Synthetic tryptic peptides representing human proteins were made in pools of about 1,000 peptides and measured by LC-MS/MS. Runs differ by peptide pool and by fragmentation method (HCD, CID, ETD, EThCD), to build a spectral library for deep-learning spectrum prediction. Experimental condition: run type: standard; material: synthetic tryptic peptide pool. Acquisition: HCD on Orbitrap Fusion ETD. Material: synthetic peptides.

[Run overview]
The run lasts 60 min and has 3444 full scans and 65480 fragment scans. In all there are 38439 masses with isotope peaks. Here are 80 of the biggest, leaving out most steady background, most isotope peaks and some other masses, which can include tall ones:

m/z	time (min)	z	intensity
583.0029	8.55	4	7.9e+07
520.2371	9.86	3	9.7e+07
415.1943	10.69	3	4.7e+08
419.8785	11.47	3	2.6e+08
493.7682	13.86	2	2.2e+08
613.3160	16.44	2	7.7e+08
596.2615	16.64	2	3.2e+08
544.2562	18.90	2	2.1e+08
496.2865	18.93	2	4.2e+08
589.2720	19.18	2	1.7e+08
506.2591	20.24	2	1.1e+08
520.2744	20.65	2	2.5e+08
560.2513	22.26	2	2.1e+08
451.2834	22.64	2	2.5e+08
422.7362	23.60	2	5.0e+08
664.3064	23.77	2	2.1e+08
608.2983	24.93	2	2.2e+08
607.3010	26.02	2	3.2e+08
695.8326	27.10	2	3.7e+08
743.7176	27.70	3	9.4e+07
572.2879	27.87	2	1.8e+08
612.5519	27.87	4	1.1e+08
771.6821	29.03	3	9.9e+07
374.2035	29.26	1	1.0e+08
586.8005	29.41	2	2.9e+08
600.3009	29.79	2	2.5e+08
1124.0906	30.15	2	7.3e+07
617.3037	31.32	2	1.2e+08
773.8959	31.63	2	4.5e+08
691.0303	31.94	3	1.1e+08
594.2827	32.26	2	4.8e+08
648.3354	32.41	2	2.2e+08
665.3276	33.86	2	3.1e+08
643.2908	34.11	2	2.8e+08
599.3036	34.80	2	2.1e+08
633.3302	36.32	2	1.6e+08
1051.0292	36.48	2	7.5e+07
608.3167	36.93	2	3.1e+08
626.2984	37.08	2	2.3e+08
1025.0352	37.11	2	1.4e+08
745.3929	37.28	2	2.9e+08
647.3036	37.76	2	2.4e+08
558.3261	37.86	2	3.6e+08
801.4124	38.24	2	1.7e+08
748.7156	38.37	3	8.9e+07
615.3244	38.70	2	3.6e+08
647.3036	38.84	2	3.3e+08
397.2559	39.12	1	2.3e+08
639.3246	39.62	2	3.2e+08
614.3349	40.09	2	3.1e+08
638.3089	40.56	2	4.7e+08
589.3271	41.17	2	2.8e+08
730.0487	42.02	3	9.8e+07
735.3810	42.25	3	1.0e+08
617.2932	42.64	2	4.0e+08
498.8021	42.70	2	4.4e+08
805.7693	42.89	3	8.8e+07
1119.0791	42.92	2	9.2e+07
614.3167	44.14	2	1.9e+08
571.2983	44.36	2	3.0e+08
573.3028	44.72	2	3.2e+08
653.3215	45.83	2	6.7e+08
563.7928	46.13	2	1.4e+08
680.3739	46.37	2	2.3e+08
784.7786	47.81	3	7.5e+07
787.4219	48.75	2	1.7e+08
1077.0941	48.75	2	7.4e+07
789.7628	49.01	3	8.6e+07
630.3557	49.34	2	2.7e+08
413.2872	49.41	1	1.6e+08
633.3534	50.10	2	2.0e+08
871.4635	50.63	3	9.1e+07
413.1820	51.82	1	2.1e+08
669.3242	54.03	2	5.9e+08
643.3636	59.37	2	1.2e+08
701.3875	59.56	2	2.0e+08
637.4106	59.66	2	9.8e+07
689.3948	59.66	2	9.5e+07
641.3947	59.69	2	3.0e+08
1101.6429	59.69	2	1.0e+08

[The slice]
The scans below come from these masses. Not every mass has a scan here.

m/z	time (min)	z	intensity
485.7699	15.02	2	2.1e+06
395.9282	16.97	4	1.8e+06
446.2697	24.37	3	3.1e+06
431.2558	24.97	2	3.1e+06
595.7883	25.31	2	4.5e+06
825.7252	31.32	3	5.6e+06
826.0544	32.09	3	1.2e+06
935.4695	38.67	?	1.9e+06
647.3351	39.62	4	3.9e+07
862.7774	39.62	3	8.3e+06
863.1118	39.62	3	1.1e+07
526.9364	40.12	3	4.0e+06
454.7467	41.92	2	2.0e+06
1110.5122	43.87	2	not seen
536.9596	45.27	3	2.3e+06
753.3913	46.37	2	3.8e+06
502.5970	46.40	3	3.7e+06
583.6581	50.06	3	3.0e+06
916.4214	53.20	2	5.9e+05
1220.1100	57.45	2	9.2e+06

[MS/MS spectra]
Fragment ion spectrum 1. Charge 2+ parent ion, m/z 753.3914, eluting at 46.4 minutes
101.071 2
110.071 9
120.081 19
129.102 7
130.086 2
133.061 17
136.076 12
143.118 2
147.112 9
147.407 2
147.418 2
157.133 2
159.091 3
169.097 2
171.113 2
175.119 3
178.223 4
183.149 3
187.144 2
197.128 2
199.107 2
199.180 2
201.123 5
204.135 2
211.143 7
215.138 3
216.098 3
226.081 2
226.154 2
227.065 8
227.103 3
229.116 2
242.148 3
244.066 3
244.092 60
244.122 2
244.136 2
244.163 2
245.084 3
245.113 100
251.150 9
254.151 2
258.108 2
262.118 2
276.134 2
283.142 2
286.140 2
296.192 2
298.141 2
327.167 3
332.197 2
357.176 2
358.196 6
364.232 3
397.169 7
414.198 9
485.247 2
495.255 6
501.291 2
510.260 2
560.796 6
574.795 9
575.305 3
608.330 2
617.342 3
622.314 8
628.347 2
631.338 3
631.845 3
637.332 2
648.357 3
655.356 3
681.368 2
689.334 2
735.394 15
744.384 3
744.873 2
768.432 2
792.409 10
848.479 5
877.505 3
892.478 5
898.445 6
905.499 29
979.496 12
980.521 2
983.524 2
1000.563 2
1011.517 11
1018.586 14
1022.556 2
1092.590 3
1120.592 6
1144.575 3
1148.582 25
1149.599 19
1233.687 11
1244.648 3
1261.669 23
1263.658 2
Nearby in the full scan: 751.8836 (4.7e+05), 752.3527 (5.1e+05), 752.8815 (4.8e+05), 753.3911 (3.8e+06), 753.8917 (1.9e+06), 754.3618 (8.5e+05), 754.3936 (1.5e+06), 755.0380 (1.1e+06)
Peptide: DQLGLSFHLHLPE [firm]
Peak labels: 101.07 -> immonium Q; 110.07 -> immonium H; 120.08 -> immonium F; 143.12 -> int(LG-CO); 171.11 -> int(LG); 183.15 -> int(LP-CO); 201.12 -> int(LS); 211.14 -> int(LP); 216.10 -> a2; 226.08 -> b2-H2O; 227.07 -> b2-NH3; 227.10 -> y2-H2O; 242.15 -> int(QL); 244.09 -> b2; 245.11 -> y2; 251.15 -> int(HL); 357.18 -> b3; 358.20 -> y3; 364.23 -> int(LHL); 397.17 -> b4-NH3; 414.20 -> b4; 485.25 -> int(LSFH); 495.26 -> y4; 501.29 -> int(HLHL); 510.26 -> b5-NH3; 574.80 -> b10++; 575.31 -> y10++; 631.34 -> b11++; 631.85 -> y11++; 744.38 -> prec-H2O++; 744.87 -> prec-NH3++; 898.45 -> b8; 979.50 -> y8; 983.52 -> a9; 1011.52 -> b9; 1092.59 -> y9; 1120.59 -> a10; 1148.58 -> b10; 1149.60 -> y10; 1233.69 -> a11; 1244.65 -> b11-NH3; 1261.67 -> b11

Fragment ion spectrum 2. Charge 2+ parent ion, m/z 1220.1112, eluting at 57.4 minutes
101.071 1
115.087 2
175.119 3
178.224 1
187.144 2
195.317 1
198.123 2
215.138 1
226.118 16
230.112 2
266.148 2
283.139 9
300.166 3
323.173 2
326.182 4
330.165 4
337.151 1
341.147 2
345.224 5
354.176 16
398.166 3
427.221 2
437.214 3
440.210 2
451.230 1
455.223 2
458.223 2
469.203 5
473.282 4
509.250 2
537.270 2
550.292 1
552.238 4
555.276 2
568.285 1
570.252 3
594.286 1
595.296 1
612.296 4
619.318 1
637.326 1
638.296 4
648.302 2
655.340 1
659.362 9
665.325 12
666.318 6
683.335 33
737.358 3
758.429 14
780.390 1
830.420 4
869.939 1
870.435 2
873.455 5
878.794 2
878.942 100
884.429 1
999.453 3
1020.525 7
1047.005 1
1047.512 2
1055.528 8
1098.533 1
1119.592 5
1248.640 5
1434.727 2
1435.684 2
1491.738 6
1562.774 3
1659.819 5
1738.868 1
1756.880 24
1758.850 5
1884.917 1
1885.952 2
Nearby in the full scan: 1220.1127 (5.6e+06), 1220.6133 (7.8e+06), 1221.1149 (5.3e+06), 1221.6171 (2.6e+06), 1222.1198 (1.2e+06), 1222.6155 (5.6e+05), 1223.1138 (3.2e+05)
Peptide: TLDPQGAPPAGWEVFDVWQGLR [firm]
Peak labels: 101.07 -> immonium Q; 175.12 -> y1; 187.14 -> a2; 198.12 -> int(PQ-CO); 215.14 -> b2; 226.12 -> int(PQ); 266.15 -> int(APP); 283.14 -> int(PQG); 323.17 -> int(GAPP); 330.17 -> b3; 341.15 -> int(DPQ); 345.22 -> y3; 354.18 -> int(PQGA); 398.17 -> int(DPQG); 427.22 -> b4; 451.23 -> int(PQGAP); 473.28 -> y4; 509.25 -> int(PPAGW); 537.27 -> b5-H2O; 555.28 -> b5; 594.29 -> b6-H2O; 612.30 -> b6; 638.30 -> int(PPAGWE); 655.34 -> a7; 659.36 -> y5; 665.33 -> b7-H2O; 666.32 -> b7-H2O M+1; 683.34 -> b7; 758.43 -> y6; 780.39 -> b8; 830.42 -> y14++; 869.94 -> y15-H2O++; 870.44 -> y15-NH3++; 873.46 -> y7; 878.94 -> y15++; 1020.53 -> y8; 1047.01 -> y19-NH3++; 1047.51 -> y19-NH3++ M+1; 1055.53 -> y19++; 1119.59 -> y9; 1248.64 -> y10; 1434.73 -> y11; 1491.74 -> y12; 1562.77 -> y13; 1659.82 -> y14; 1738.87 -> y15-H2O; 1756.88 -> y15

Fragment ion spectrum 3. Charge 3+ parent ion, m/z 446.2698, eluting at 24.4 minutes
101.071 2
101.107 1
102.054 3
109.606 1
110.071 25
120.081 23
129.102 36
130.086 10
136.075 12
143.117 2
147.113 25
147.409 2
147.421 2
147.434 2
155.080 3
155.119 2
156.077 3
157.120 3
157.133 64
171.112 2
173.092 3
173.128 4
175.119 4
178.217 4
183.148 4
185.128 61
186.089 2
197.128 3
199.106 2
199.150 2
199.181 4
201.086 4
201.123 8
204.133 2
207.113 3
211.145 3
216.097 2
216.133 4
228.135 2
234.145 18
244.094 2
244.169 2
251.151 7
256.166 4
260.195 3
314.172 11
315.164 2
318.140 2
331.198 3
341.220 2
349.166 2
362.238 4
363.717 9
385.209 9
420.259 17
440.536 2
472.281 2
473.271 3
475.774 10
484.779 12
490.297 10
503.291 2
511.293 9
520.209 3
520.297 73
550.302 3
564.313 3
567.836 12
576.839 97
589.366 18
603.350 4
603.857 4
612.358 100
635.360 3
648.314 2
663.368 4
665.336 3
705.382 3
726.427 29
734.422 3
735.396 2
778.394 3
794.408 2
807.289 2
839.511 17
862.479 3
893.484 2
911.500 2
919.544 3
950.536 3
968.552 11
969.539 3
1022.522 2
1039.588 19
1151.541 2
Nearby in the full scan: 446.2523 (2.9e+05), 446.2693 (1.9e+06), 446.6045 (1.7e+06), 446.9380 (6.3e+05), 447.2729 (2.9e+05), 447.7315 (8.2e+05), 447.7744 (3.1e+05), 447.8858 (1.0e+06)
Peptide: IAIAELHVQKSK [firm]
Peak labels: 101.07 -> immonium Q; 101.11 -> immonium K; 102.05 -> immonium E; 110.07 -> immonium H; 129.10 -> y1-H2O; 130.09 -> y1-NH3; 147.11 -> y1; 157.13 -> a2; 173.09 -> int(AE-CO); 185.13 -> b2; 201.09 -> int(AE); 216.13 -> y2-H2O; 228.14 -> int(VQ); 234.15 -> y2; 251.15 -> int(LH); 256.17 -> int(AIA); 314.17 -> int(IAE); 362.24 -> y3; 363.72 -> y6++; 385.21 -> int(AIAE); 420.26 -> y7++; 472.28 -> y4-H2O; 473.27 -> y4-NH3; 475.77 -> y8-H2O++; 484.78 -> y8++; 490.30 -> y4; 511.29 -> y9-H2O++; 520.30 -> y9++; 567.84 -> y10-H2O++; 576.84 -> y10++; 589.37 -> y5; 603.35 -> y11-H2O++; 603.86 -> y11-H2O++ M+1; 612.36 -> y11++; 726.43 -> y6; 839.51 -> y7; 950.54 -> y8-H2O; 968.55 -> y8; 969.54 -> y8 M+1; 1039.59 -> y9

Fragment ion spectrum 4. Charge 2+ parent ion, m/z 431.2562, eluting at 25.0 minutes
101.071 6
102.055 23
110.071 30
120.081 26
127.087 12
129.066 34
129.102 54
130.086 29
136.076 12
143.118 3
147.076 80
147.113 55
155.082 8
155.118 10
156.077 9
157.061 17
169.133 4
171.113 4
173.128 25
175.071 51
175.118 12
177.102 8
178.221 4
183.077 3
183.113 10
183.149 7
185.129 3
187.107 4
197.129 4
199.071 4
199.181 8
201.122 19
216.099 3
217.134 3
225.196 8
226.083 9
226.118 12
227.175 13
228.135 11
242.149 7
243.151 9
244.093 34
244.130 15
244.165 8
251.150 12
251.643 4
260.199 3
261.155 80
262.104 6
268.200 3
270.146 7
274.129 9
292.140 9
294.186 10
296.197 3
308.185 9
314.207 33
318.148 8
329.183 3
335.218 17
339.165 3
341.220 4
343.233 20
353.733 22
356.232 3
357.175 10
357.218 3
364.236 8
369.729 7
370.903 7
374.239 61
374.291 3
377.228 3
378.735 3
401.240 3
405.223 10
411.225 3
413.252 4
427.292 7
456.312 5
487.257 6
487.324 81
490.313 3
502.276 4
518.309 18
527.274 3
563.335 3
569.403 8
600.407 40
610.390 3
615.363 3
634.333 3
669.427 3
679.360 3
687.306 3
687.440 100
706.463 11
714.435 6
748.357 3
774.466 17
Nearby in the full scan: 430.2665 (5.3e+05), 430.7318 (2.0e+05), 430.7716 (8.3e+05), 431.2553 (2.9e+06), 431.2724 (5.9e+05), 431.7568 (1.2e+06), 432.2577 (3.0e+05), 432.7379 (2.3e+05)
Peptide: SSSLLINK [firm]
Peak labels: 129.10 -> y1-H2O; 130.09 -> y1-NH3; 147.08 -> a2; 147.11 -> y1; 157.06 -> b2-H2O; 173.13 -> int(SL-CO); 175.07 -> b2; 183.11 -> int(SL-H2O); 199.18 -> int(LL-CO); 201.12 -> int(SL); 227.18 -> int(LL); 228.14 -> int(IN); 244.09 -> b3-H2O; 244.13 -> y2-NH3; 244.17 -> y4++; 261.16 -> y2; 262.10 -> b3; 296.20 -> int(SLL-H2O); 314.21 -> int(SLL); 335.22 -> y6-H2O++; 341.22 -> int(LIN); 356.23 -> y3-H2O; 357.18 -> b4-H2O; 374.24 -> y3; 378.74 -> y7-H2O++; 401.24 -> int(SSLL); 427.29 -> int(SLLI); 487.32 -> y4; 600.41 -> y5; 669.43 -> y6-H2O; 687.44 -> y6; 774.47 -> y7

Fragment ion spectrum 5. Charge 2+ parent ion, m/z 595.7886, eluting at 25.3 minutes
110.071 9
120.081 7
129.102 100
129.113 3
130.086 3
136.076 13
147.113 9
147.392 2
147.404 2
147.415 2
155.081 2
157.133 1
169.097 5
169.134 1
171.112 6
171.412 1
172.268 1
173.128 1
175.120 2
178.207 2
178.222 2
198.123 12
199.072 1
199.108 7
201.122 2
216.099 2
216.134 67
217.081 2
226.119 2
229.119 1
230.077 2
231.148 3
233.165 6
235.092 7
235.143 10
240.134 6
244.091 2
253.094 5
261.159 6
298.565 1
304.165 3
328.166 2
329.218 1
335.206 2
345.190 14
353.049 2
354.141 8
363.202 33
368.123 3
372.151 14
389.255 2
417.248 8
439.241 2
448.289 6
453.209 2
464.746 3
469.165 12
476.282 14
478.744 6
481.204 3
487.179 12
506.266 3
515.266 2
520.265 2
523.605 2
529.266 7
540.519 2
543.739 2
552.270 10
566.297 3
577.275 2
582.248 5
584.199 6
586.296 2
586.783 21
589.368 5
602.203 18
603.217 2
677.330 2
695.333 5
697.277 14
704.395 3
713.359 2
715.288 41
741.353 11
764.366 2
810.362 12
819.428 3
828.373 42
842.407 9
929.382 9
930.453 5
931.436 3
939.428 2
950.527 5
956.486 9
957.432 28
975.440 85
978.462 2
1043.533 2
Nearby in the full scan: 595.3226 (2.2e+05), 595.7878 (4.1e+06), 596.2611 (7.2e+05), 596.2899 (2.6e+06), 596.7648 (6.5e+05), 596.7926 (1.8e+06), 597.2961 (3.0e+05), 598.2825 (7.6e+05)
Peptide: SKFIIDDHTD [firm]
Peak labels: 110.07 -> immonium H; 120.08 -> immonium F; 198.12 -> b2-H2O; 199.11 -> b2-NH3; 201.12 -> int(ID-CO); 216.13 -> b2; 217.08 -> y2-H2O; 229.12 -> int(ID); 233.17 -> int(FI-CO); 235.09 -> y2; 253.09 -> int(DH); 261.16 -> int(FI); 335.21 -> a3; 345.19 -> b3-H2O; 354.14 -> y3-H2O; 363.20 -> b3; 368.12 -> int(DDH); 372.15 -> y3; 389.26 -> int(KFI); 448.29 -> a4; 469.17 -> y4-H2O; 476.28 -> b4; 478.74 -> b8++; 481.20 -> int(IDDH); 487.18 -> y4; 520.27 -> b9-H2O++; 529.27 -> b9++; 552.27 -> y9++; 584.20 -> y5-H2O; 586.78 -> prec-H2O++; 589.37 -> b5; 602.20 -> y5; 603.22 -> y5 M+1; 697.28 -> y6-H2O; 704.40 -> b6; 715.29 -> y6; 810.36 -> y7-H2O; 819.43 -> b7; 828.37 -> y7; 956.49 -> b8; 957.43 -> y8-H2O; 975.44 -> y8

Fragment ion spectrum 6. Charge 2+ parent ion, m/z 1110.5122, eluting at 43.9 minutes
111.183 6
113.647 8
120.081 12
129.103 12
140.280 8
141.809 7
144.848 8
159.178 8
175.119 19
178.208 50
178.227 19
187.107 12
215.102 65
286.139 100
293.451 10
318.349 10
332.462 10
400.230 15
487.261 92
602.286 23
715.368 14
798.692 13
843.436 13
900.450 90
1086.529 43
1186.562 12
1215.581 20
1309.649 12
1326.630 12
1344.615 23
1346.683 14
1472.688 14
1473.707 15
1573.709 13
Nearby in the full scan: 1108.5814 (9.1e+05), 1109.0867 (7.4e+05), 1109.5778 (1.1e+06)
Peptide: DVAVDFTQEEWGQLDSPQR [firm]
Peak labels: 120.08 -> immonium F; 175.12 -> y1; 187.11 -> a2; 215.10 -> b2; 286.14 -> b3; 400.23 -> y3; 487.26 -> y4; 602.29 -> y5; 715.37 -> y6; 843.44 -> y7; 900.45 -> y8; 1086.53 -> y9; 1215.58 -> y10; 1344.62 -> y11; 1472.69 -> y12; 1473.71 -> y12 M+1; 1573.71 -> y13

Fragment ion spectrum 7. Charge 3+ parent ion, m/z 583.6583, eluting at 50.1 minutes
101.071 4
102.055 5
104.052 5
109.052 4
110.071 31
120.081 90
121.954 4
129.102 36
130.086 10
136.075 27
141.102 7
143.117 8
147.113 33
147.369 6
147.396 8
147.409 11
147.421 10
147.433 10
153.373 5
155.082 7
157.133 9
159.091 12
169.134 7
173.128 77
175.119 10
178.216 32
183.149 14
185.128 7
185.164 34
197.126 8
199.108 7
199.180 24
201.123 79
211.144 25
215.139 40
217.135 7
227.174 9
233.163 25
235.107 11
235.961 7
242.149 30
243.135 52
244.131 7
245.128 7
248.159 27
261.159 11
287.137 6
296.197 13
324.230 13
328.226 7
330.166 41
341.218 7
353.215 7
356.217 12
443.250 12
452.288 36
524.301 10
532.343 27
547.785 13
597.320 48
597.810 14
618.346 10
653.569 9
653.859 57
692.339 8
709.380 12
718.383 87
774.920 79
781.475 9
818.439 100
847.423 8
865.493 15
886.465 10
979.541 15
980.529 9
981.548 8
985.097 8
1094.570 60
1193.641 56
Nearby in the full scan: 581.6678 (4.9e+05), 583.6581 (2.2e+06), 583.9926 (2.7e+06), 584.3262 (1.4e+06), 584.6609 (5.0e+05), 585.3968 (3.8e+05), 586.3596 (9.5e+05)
Peptide: ISLEIVDNFWGKVTK [firm]
Peak labels: 102.06 -> immonium E; 120.08 -> immonium F; 129.10 -> y1-H2O; 130.09 -> y1-NH3; 147.11 -> y1; 159.09 -> immonium W; 173.13 -> a2; 201.12 -> b2; 215.14 -> int(LE-CO); 243.14 -> int(LE); 248.16 -> y2; 296.20 -> b3-H2O; 330.17 -> int(SLE); 356.22 -> int(LEI); 443.25 -> b4; 532.34 -> y5; 547.79 -> y9++; 597.32 -> y10++; 653.86 -> y11++; 709.38 -> y12-H2O++; 718.38 -> y12++; 774.92 -> y13++; 818.44 -> y14++; 865.49 -> y7; 979.54 -> y8; 980.53 -> y8 M+1; 981.55 -> y8 M+2; 1094.57 -> y9; 1193.64 -> y10

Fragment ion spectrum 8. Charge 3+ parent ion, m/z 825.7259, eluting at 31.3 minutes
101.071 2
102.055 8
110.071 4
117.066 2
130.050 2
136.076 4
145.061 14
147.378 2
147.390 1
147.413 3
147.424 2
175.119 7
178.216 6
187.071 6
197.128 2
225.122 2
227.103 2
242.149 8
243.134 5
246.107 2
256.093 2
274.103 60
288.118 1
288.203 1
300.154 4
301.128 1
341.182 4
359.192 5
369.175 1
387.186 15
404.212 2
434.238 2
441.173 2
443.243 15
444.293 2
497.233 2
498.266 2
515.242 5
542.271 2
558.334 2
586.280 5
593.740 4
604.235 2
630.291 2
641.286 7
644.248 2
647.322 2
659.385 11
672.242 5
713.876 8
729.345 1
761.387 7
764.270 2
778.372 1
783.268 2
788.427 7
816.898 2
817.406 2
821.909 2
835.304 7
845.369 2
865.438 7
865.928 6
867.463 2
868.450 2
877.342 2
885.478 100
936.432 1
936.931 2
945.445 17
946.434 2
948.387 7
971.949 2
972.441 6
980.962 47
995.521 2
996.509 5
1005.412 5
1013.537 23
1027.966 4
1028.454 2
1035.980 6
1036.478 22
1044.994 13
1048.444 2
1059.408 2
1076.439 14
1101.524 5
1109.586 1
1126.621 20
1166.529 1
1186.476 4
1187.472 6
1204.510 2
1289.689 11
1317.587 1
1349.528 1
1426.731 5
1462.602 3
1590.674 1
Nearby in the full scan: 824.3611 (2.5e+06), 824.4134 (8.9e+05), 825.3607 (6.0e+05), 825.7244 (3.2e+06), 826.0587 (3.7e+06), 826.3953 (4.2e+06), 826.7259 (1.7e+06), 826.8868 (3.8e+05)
Peptide: SGELQAC(+57.02)SSEHYLQPETNGVIR [firm]
Peak labels: 101.07 -> immonium Q; 102.06 -> immonium E; 110.07 -> immonium H; 117.07 -> a2; 136.08 -> immonium Y; 145.06 -> b2; 175.12 -> y1; 187.07 -> int(GE); 225.12 -> int(EL-H2O); 227.10 -> int(PE); 242.15 -> int(LQ); 243.13 -> int(EL); 246.11 -> a3; 256.09 -> b3-H2O; 274.10 -> b3; 288.20 -> y2; 300.15 -> int(GEL); 301.13 -> int(HY); 359.19 -> a4; 369.18 -> b4-H2O; 387.19 -> b4; 434.24 -> y8-H2O++; 441.17 -> int(SSEH); 443.24 -> y8++; 444.29 -> y4; 497.23 -> b5-H2O; 498.27 -> y9-H2O++; 515.24 -> b5; 542.27 -> int(HYLQ); 558.33 -> y5; 586.28 -> b6; 593.74 -> b11++; 659.39 -> y6; 713.88 -> y12++; 788.43 -> y7; 821.91 -> y14++; 865.44 -> y15++; 865.93 -> y15++ M+1; 867.46 -> y8-H2O; 868.45 -> y8-NH3; 885.48 -> y8; 936.43 -> y16-H2O++; 936.93 -> y16-NH3++; 945.45 -> y16++; 971.95 -> y17-H2O++; 972.44 -> y17-NH3++; 980.96 -> y17++; 995.52 -> y9-H2O; 996.51 -> y9-NH3; 1013.54 -> y9; 1036.48 -> y18-NH3++; 1044.99 -> y18++; 1101.52 -> y19++; 1109.59 -> y10-NH3; 1126.62 -> y10; 1186.48 -> b11; 1289.69 -> y11; 1349.53 -> b12; 1426.73 -> y12; 1590.67 -> b14

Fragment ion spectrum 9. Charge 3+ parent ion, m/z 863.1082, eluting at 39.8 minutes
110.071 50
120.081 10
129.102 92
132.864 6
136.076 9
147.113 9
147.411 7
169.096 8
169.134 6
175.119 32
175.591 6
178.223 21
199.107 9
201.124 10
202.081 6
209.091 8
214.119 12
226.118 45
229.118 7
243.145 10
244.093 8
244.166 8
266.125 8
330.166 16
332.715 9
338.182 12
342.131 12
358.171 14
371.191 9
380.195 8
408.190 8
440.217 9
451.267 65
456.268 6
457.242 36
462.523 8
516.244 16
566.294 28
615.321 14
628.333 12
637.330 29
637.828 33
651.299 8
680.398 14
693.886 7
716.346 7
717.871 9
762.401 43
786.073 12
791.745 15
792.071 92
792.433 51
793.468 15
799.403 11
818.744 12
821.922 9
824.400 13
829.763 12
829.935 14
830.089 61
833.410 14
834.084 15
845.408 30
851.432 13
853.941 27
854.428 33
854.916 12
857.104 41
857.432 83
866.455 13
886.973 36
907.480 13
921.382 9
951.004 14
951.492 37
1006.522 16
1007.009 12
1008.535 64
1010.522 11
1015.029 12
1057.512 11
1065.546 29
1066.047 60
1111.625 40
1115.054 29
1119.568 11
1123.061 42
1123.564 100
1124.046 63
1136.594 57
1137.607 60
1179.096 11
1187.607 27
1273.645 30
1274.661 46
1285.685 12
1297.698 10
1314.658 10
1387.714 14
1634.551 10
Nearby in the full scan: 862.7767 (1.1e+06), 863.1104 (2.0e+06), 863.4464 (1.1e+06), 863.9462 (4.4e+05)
Peptide: VNKDTQELNSALHQTDLIDIYR picked at isotope +1 [speculative] / VNKDTQELN(+0.98)SALHQTDLIDIYR [speculative] / VNKDTQ(+0.98)ELNSALHQTDLIDIYR [speculative] / VN(+0.98)KDTQELNSALHQTDLIDIYR [speculative]
Peak labels, assuming the first: 110.07 -> immonium H; 136.08 -> immonium Y; 175.12 -> y1; 214.12 -> b2; 330.17 -> int(TDL); 338.18 -> y2; 358.17 -> int(NKD); 371.19 -> int(QEL); 440.22 -> b4-NH3; 451.27 -> y3; 457.24 -> b4; 566.29 -> y4; 628.33 -> y10-H2O++; 637.33 -> y10++; 637.83 -> y10++ M+1; 791.75 -> y20+++; 792.07 -> y20+++ M+1; 829.76 -> y21+++; 829.94 -> y14++; 830.09 -> y21+++ M+1; 857.10 -> prec-NH3+++; 857.43 -> prec-NH3+++ M+1; 907.48 -> y7; 951.00 -> y16++; 951.49 -> y16++ M+1; 1006.52 -> y17-NH3++; 1007.01 -> y17-NH3++ M+1; 1008.54 -> y8; 1015.03 -> y17++; 1065.55 -> y18++; 1066.05 -> y18++ M+1; 1119.57 -> y9-NH3; 1123.06 -> y19++; 1123.56 -> y19++ M+1; 1136.59 -> y9; 1137.61 -> y9 M+1; 1273.65 -> y10; 1274.66 -> y10 M+1

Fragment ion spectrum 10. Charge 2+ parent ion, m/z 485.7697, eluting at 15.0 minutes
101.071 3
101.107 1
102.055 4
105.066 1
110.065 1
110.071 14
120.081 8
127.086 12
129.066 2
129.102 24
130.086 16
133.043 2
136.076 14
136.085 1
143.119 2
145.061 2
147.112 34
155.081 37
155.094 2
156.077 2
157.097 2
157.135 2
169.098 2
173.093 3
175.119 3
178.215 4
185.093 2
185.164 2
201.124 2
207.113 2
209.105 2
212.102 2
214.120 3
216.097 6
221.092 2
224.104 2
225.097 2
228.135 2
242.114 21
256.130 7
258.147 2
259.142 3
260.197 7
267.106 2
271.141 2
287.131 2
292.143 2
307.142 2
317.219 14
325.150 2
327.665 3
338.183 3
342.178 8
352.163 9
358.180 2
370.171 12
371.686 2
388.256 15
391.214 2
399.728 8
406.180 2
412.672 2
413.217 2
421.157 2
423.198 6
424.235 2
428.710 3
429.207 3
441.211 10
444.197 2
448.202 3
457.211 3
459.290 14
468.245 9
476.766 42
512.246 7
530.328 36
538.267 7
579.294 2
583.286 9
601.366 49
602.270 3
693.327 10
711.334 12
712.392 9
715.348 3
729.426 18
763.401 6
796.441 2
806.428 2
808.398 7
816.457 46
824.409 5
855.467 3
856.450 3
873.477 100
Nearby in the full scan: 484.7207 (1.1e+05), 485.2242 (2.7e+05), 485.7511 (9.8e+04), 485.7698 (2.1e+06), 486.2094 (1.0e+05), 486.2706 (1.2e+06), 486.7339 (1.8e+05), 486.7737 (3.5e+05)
Peptide: PGSQAAAAGLK [firm]
Peak labels: 101.07 -> immonium Q; 101.11 -> immonium K; 127.09 -> a2; 129.07 -> int(AG); 129.10 -> y1-H2O; 130.09 -> y1-NH3; 145.06 -> int(GS); 147.11 -> y1; 155.08 -> b2; 214.12 -> a3; 216.10 -> int(SQ); 224.10 -> b3-H2O; 242.11 -> b3; 260.20 -> y2; 271.14 -> int(QAA); 287.13 -> int(SQA); 317.22 -> y3; 342.18 -> a4; 352.16 -> b4-H2O; 370.17 -> b4; 388.26 -> y4; 399.73 -> y9-H2O++; 413.22 -> a5; 423.20 -> b5-H2O; 441.21 -> b5; 459.29 -> y5; 476.77 -> prec-H2O++; 512.25 -> b6; 530.33 -> y6; 583.29 -> b7; 601.37 -> y7; 693.33 -> b9-H2O; 711.33 -> b9; 712.39 -> y8-NH3; 729.43 -> y8; 816.46 -> y9; 855.47 -> y10-H2O; 856.45 -> y10-NH3; 873.48 -> y10

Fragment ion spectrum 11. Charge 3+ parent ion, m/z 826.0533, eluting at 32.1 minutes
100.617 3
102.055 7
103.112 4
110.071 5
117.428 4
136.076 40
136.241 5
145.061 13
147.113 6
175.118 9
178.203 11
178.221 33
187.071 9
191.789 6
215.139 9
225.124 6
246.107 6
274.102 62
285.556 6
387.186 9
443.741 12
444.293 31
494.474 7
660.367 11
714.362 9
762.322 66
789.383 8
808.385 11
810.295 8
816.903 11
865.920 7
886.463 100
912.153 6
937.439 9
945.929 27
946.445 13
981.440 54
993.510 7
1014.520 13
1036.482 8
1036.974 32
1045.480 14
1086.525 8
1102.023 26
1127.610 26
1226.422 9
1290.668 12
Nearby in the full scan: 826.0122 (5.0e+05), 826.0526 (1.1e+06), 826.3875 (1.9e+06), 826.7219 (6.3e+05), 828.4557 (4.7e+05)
Against scan 8, this peptide measures about 0.98 Da heavier. Recurring here: scan 8's b2, b3, b4, y1 and y4. Moved by the same mass, divided by the ion's charge: that scan's y6 to 660.37, y8 to 886.46, y8++ to 443.74, y9 to 1014.52, y10 to 1127.61.
Peptide: SGELQAC(+57.02)SSEHYLQPETN(+0.98)GVIR [firm]
Peak labels: 102.06 -> immonium E; 110.07 -> immonium H; 136.08 -> immonium Y; 145.06 -> b2; 175.12 -> y1; 187.07 -> int(GE); 246.11 -> a3; 274.10 -> b3; 387.19 -> b4; 443.74 -> y8++; 444.29 -> y4; 660.37 -> y6; 714.36 -> y12++; 865.92 -> y15++; 886.46 -> y8; 945.93 -> y16++; 946.45 -> y16++ M+1; 981.44 -> y17++; 1014.52 -> y9; 1036.48 -> y18-H2O++; 1036.97 -> y18-NH3++; 1102.02 -> y19++; 1127.61 -> y10; 1290.67 -> y11

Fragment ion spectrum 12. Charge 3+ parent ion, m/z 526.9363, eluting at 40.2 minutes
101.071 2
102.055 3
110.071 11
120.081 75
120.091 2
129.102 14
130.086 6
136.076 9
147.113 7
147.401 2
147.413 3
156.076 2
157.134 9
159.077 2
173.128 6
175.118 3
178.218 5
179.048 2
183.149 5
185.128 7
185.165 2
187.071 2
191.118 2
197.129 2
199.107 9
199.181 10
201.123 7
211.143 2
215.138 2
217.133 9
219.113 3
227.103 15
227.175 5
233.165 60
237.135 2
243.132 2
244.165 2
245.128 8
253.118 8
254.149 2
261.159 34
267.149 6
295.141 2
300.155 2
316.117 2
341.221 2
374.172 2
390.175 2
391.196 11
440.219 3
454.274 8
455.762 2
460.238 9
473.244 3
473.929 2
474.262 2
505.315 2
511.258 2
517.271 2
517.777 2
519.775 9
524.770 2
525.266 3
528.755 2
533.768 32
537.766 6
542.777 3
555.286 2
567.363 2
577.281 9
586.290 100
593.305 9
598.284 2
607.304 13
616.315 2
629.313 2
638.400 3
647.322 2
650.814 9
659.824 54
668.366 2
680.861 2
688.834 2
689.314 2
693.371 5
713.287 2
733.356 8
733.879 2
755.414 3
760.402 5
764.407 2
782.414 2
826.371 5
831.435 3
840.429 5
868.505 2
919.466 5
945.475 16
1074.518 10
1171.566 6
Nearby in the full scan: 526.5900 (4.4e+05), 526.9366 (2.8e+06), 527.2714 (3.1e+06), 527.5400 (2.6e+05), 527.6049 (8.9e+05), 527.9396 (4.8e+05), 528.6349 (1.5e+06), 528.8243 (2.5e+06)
Peptide: LFFPEGGALKEHFS [firm]
Peak labels: 102.06 -> immonium E; 110.07 -> immonium H; 120.08 -> immonium F; 157.13 -> int(AL-CO); 159.08 -> int(EG-CO); 185.13 -> int(AL); 187.07 -> int(EG); 199.11 -> int(PE-CO); 217.13 -> int(FP-CO); 227.10 -> int(PE); 233.17 -> a2; 245.13 -> int(FP); 253.12 -> y2; 261.16 -> b2; 267.15 -> int(FF-CO); 295.14 -> int(FF); 374.17 -> int(FPE); 390.18 -> y3; 391.20 -> y11+++; 440.22 -> y12+++; 473.24 -> y9++; 525.27 -> int(PEGGAL); 528.76 -> y10-H2O++; 537.77 -> y10++; 577.28 -> y11-H2O++; 586.29 -> y11++; 616.32 -> b5-H2O; 629.31 -> y5-H2O; 647.32 -> y5; 650.81 -> y12-H2O++; 659.82 -> y12++; 733.36 -> y13++; 760.40 -> y6; 831.44 -> y7; 945.48 -> y9; 1074.52 -> y10; 1171.57 -> y11

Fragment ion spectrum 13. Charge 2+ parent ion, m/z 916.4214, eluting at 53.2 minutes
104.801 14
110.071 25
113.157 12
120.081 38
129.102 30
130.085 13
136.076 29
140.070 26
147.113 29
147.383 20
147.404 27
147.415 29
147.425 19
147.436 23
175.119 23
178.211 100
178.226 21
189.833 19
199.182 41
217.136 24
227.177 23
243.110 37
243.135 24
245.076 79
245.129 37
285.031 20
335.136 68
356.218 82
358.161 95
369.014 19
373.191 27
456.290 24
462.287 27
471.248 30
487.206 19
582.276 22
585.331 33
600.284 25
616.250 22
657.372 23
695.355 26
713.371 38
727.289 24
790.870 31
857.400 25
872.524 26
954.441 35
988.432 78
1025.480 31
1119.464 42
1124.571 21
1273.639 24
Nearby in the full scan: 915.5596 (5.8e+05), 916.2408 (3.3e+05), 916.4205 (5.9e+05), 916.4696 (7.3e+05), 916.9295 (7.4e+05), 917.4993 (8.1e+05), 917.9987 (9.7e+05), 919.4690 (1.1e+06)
Peptide: EDLLELMMLQNAQM(+15.99)H [firm]
Peak labels: 110.07 -> immonium H; 245.08 -> b2; 356.22 -> int(LLE); 358.16 -> b3; 373.19 -> int(MLQ); 471.25 -> b4; 582.28 -> b5-H2O; 600.28 -> b5; 616.25 -> y5; 695.36 -> b6-H2O; 713.37 -> b6; 727.29 -> y6-NH3; 857.40 -> y7; 988.43 -> y8; 1119.46 -> y9

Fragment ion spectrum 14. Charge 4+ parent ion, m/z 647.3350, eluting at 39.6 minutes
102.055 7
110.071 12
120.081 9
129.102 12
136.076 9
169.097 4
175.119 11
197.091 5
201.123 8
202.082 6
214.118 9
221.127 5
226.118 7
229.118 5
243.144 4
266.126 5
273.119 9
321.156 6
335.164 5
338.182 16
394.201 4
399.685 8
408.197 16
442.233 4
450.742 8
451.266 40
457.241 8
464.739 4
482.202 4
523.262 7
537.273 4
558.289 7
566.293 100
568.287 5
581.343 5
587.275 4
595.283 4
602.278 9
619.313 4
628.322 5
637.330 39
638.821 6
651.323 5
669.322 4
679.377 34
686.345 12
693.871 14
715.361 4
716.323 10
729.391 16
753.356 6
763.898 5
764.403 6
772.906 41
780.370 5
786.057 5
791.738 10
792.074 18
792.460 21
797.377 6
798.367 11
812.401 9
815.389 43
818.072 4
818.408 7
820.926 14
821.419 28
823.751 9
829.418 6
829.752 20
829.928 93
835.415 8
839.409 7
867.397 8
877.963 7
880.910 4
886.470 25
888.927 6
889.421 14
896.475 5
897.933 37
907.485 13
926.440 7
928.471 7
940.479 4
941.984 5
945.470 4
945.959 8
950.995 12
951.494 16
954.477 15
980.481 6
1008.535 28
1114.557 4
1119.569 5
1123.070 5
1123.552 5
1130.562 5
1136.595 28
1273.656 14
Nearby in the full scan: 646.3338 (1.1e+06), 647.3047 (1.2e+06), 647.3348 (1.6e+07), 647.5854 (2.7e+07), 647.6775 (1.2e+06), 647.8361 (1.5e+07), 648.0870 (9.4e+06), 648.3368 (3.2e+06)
Peptide: VNKDTQELNSALHQTDLIDIYR [firm]
Peak labels: 102.06 -> immonium E; 110.07 -> immonium H; 136.08 -> immonium Y; 175.12 -> y1; 197.09 -> b2-NH3; 201.12 -> int(DL-CO); 202.08 -> int(NS); 214.12 -> b2; 229.12 -> int(DL); 243.14 -> int(NK); 266.13 -> int(HQ); 273.12 -> int(NSA); 321.16 -> y2-NH3; 335.16 -> b6-NH3++; 338.18 -> y2; 399.69 -> b7-NH3++; 408.20 -> b7++; 451.27 -> y3; 457.24 -> b4; 464.74 -> b8++; 482.20 -> int(HQTD); 558.29 -> b5; 566.29 -> y4; 628.32 -> y10-H2O++; 637.33 -> y10++; 669.32 -> b6-NH3; 679.38 -> y5; 686.35 -> b6; 693.87 -> y11++; 729.39 -> y12++; 763.90 -> y13-H2O++; 764.40 -> y13-H2O++ M+1; 772.91 -> y13++; 791.74 -> y20+++; 792.07 -> y20+++ M+1; 792.46 -> y6; 797.38 -> b7-H2O; 798.37 -> b7-NH3; 815.39 -> b7; 820.93 -> y14-H2O++; 821.42 -> y14-NH3++; 829.75 -> y21+++; 829.93 -> y14++; 877.96 -> y15-NH3++; 886.47 -> y15++; 888.93 -> b16-H2O++; 889.42 -> b16-NH3++; 897.93 -> b16++; 907.49 -> y7; 928.47 -> b8; 941.98 -> y16-H2O++; 945.47 -> b17-H2O++; 945.96 -> b17-NH3++; 951.00 -> y16++; 951.49 -> y16++ M+1; 954.48 -> b17++; 1008.54 -> y8; 1119.57 -> y9-NH3; 1136.60 -> y9; 1273.66 -> y10

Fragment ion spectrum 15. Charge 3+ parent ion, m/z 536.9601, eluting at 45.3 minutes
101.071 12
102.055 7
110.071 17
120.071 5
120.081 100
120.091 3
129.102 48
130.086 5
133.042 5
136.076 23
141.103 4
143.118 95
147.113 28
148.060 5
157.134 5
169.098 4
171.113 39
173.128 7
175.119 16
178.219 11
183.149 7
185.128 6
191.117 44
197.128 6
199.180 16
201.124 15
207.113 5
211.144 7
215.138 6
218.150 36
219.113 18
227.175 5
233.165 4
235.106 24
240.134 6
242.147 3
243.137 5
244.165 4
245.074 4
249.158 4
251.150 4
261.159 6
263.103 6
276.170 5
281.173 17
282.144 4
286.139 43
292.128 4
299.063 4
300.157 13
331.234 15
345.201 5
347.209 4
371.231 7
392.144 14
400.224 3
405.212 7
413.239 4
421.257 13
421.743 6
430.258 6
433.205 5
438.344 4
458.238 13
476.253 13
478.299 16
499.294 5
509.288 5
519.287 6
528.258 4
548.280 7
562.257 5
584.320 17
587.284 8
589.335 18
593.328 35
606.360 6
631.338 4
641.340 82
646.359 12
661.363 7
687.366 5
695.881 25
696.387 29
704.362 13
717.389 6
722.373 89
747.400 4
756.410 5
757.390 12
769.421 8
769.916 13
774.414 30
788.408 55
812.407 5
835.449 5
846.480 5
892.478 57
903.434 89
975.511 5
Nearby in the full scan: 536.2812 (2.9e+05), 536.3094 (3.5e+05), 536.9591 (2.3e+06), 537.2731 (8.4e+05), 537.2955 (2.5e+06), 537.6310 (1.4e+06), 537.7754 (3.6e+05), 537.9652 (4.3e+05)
Peptide: AFKELQGLEDFIAK [firm]
Peak labels: 101.07 -> immonium Q; 102.06 -> immonium E; 120.08 -> immonium F; 129.10 -> y1-H2O; 130.09 -> y1-NH3; 143.12 -> int(GL-CO); 147.11 -> y1; 157.13 -> int(IA-CO); 171.11 -> int(GL); 185.13 -> int(IA); 191.12 -> a2; 201.12 -> y2-NH3; 215.14 -> int(EL-CO); 218.15 -> y2; 219.11 -> b2; 233.17 -> int(FI-CO); 235.11 -> int(DF-CO); 242.15 -> int(LQ); 243.14 -> int(EL); 245.07 -> int(ED); 261.16 -> int(FI); 263.10 -> int(DF); 276.17 -> int(FK); 282.14 -> int(GLE-H2O); 300.16 -> int(GLE); 331.23 -> y3; 347.21 -> b3; 371.23 -> int(KEL); 392.14 -> int(EDF); 405.21 -> int(FKE); 458.24 -> b4-H2O; 476.25 -> b4; 478.30 -> y4; 499.29 -> int(KELQ); 589.34 -> b5; 593.33 -> y5; 687.37 -> b12-H2O++; 695.88 -> y12++; 696.39 -> y12++ M+1; 704.36 -> y6-H2O; 717.39 -> b6; 722.37 -> y6; 756.41 -> b7-H2O; 757.39 -> b7-NH3; 769.42 -> y13++; 769.92 -> y13++ M+1; 774.41 -> b7; 835.45 -> y7; 892.48 -> y8

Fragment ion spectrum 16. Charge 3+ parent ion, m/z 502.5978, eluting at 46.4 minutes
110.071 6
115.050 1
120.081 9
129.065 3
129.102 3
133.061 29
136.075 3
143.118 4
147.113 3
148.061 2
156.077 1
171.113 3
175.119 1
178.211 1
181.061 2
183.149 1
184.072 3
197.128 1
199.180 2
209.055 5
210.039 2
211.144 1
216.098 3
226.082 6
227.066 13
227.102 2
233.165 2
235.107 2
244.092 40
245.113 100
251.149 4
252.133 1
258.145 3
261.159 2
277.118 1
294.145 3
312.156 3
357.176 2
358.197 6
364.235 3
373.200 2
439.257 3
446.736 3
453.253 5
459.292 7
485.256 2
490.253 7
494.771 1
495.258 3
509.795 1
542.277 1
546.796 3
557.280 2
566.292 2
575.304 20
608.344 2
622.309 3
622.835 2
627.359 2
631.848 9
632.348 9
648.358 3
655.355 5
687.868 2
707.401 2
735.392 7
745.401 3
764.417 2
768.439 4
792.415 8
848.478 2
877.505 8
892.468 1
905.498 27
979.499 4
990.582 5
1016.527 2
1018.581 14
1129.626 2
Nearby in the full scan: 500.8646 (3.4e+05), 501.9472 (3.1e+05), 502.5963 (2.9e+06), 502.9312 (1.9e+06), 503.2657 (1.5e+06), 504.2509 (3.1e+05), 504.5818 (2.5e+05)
The same neutral mass as scan 1, in a different charge state and at about the same time. Recurring here: that scan's b2, b3, y2, y3, y4, y8, y10++ and y11++.
Peptide: DQLGLSFHLHLPE [firm]
Peak labels: 110.07 -> immonium H; 120.08 -> immonium F; 143.12 -> int(LG-CO); 148.06 -> y1; 171.11 -> int(LG); 183.15 -> int(LP-CO); 211.14 -> int(LP); 216.10 -> a2; 226.08 -> b2-H2O; 227.07 -> b2-NH3; 227.10 -> y2-H2O; 235.11 -> int(SF); 244.09 -> b2; 245.11 -> y2; 251.15 -> int(HL); 258.15 -> int(GLS); 357.18 -> b3; 358.20 -> y3; 364.24 -> int(LHL); 373.20 -> y6++; 446.74 -> y7++; 485.26 -> int(LSFH); 490.25 -> y8++; 495.26 -> y4; 546.80 -> y9++; 575.30 -> y10++; 608.34 -> y5; 631.85 -> y11++; 632.35 -> y11++ M+1; 745.40 -> y6; 892.47 -> y7; 979.50 -> y8

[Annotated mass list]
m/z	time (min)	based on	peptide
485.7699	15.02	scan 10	PGSQAAAAGLK
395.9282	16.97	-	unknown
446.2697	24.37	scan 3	IAIAELHVQKSK
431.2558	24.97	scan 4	SSSLLINK
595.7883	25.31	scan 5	SKFIIDDHTD
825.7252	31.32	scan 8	SGELQAC(+57.02)SSEHYLQPETNGVIR
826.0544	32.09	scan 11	SGELQAC(+57.02)SSEHYLQPETN(+0.98)GVIR
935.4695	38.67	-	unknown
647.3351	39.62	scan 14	VNKDTQELNSALHQTDLIDIYR
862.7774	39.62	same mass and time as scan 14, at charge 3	VNKDTQELNSALHQTDLIDIYR
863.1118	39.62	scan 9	VNKDTQELNSALHQTDLIDIYR picked at isotope +1 (only a guess)
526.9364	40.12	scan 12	LFFPEGGALKEHFS
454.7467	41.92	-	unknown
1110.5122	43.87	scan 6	DVAVDFTQEEWGQLDSPQR
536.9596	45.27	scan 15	AFKELQGLEDFIAK
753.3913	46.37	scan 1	DQLGLSFHLHLPE
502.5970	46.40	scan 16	DQLGLSFHLHLPE
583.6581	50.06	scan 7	ISLEIVDNFWGKVTK
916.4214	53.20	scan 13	EDLLELMMLQNAQM(+15.99)H
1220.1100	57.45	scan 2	TLDPQGAPPAGWEVFDVWQGLR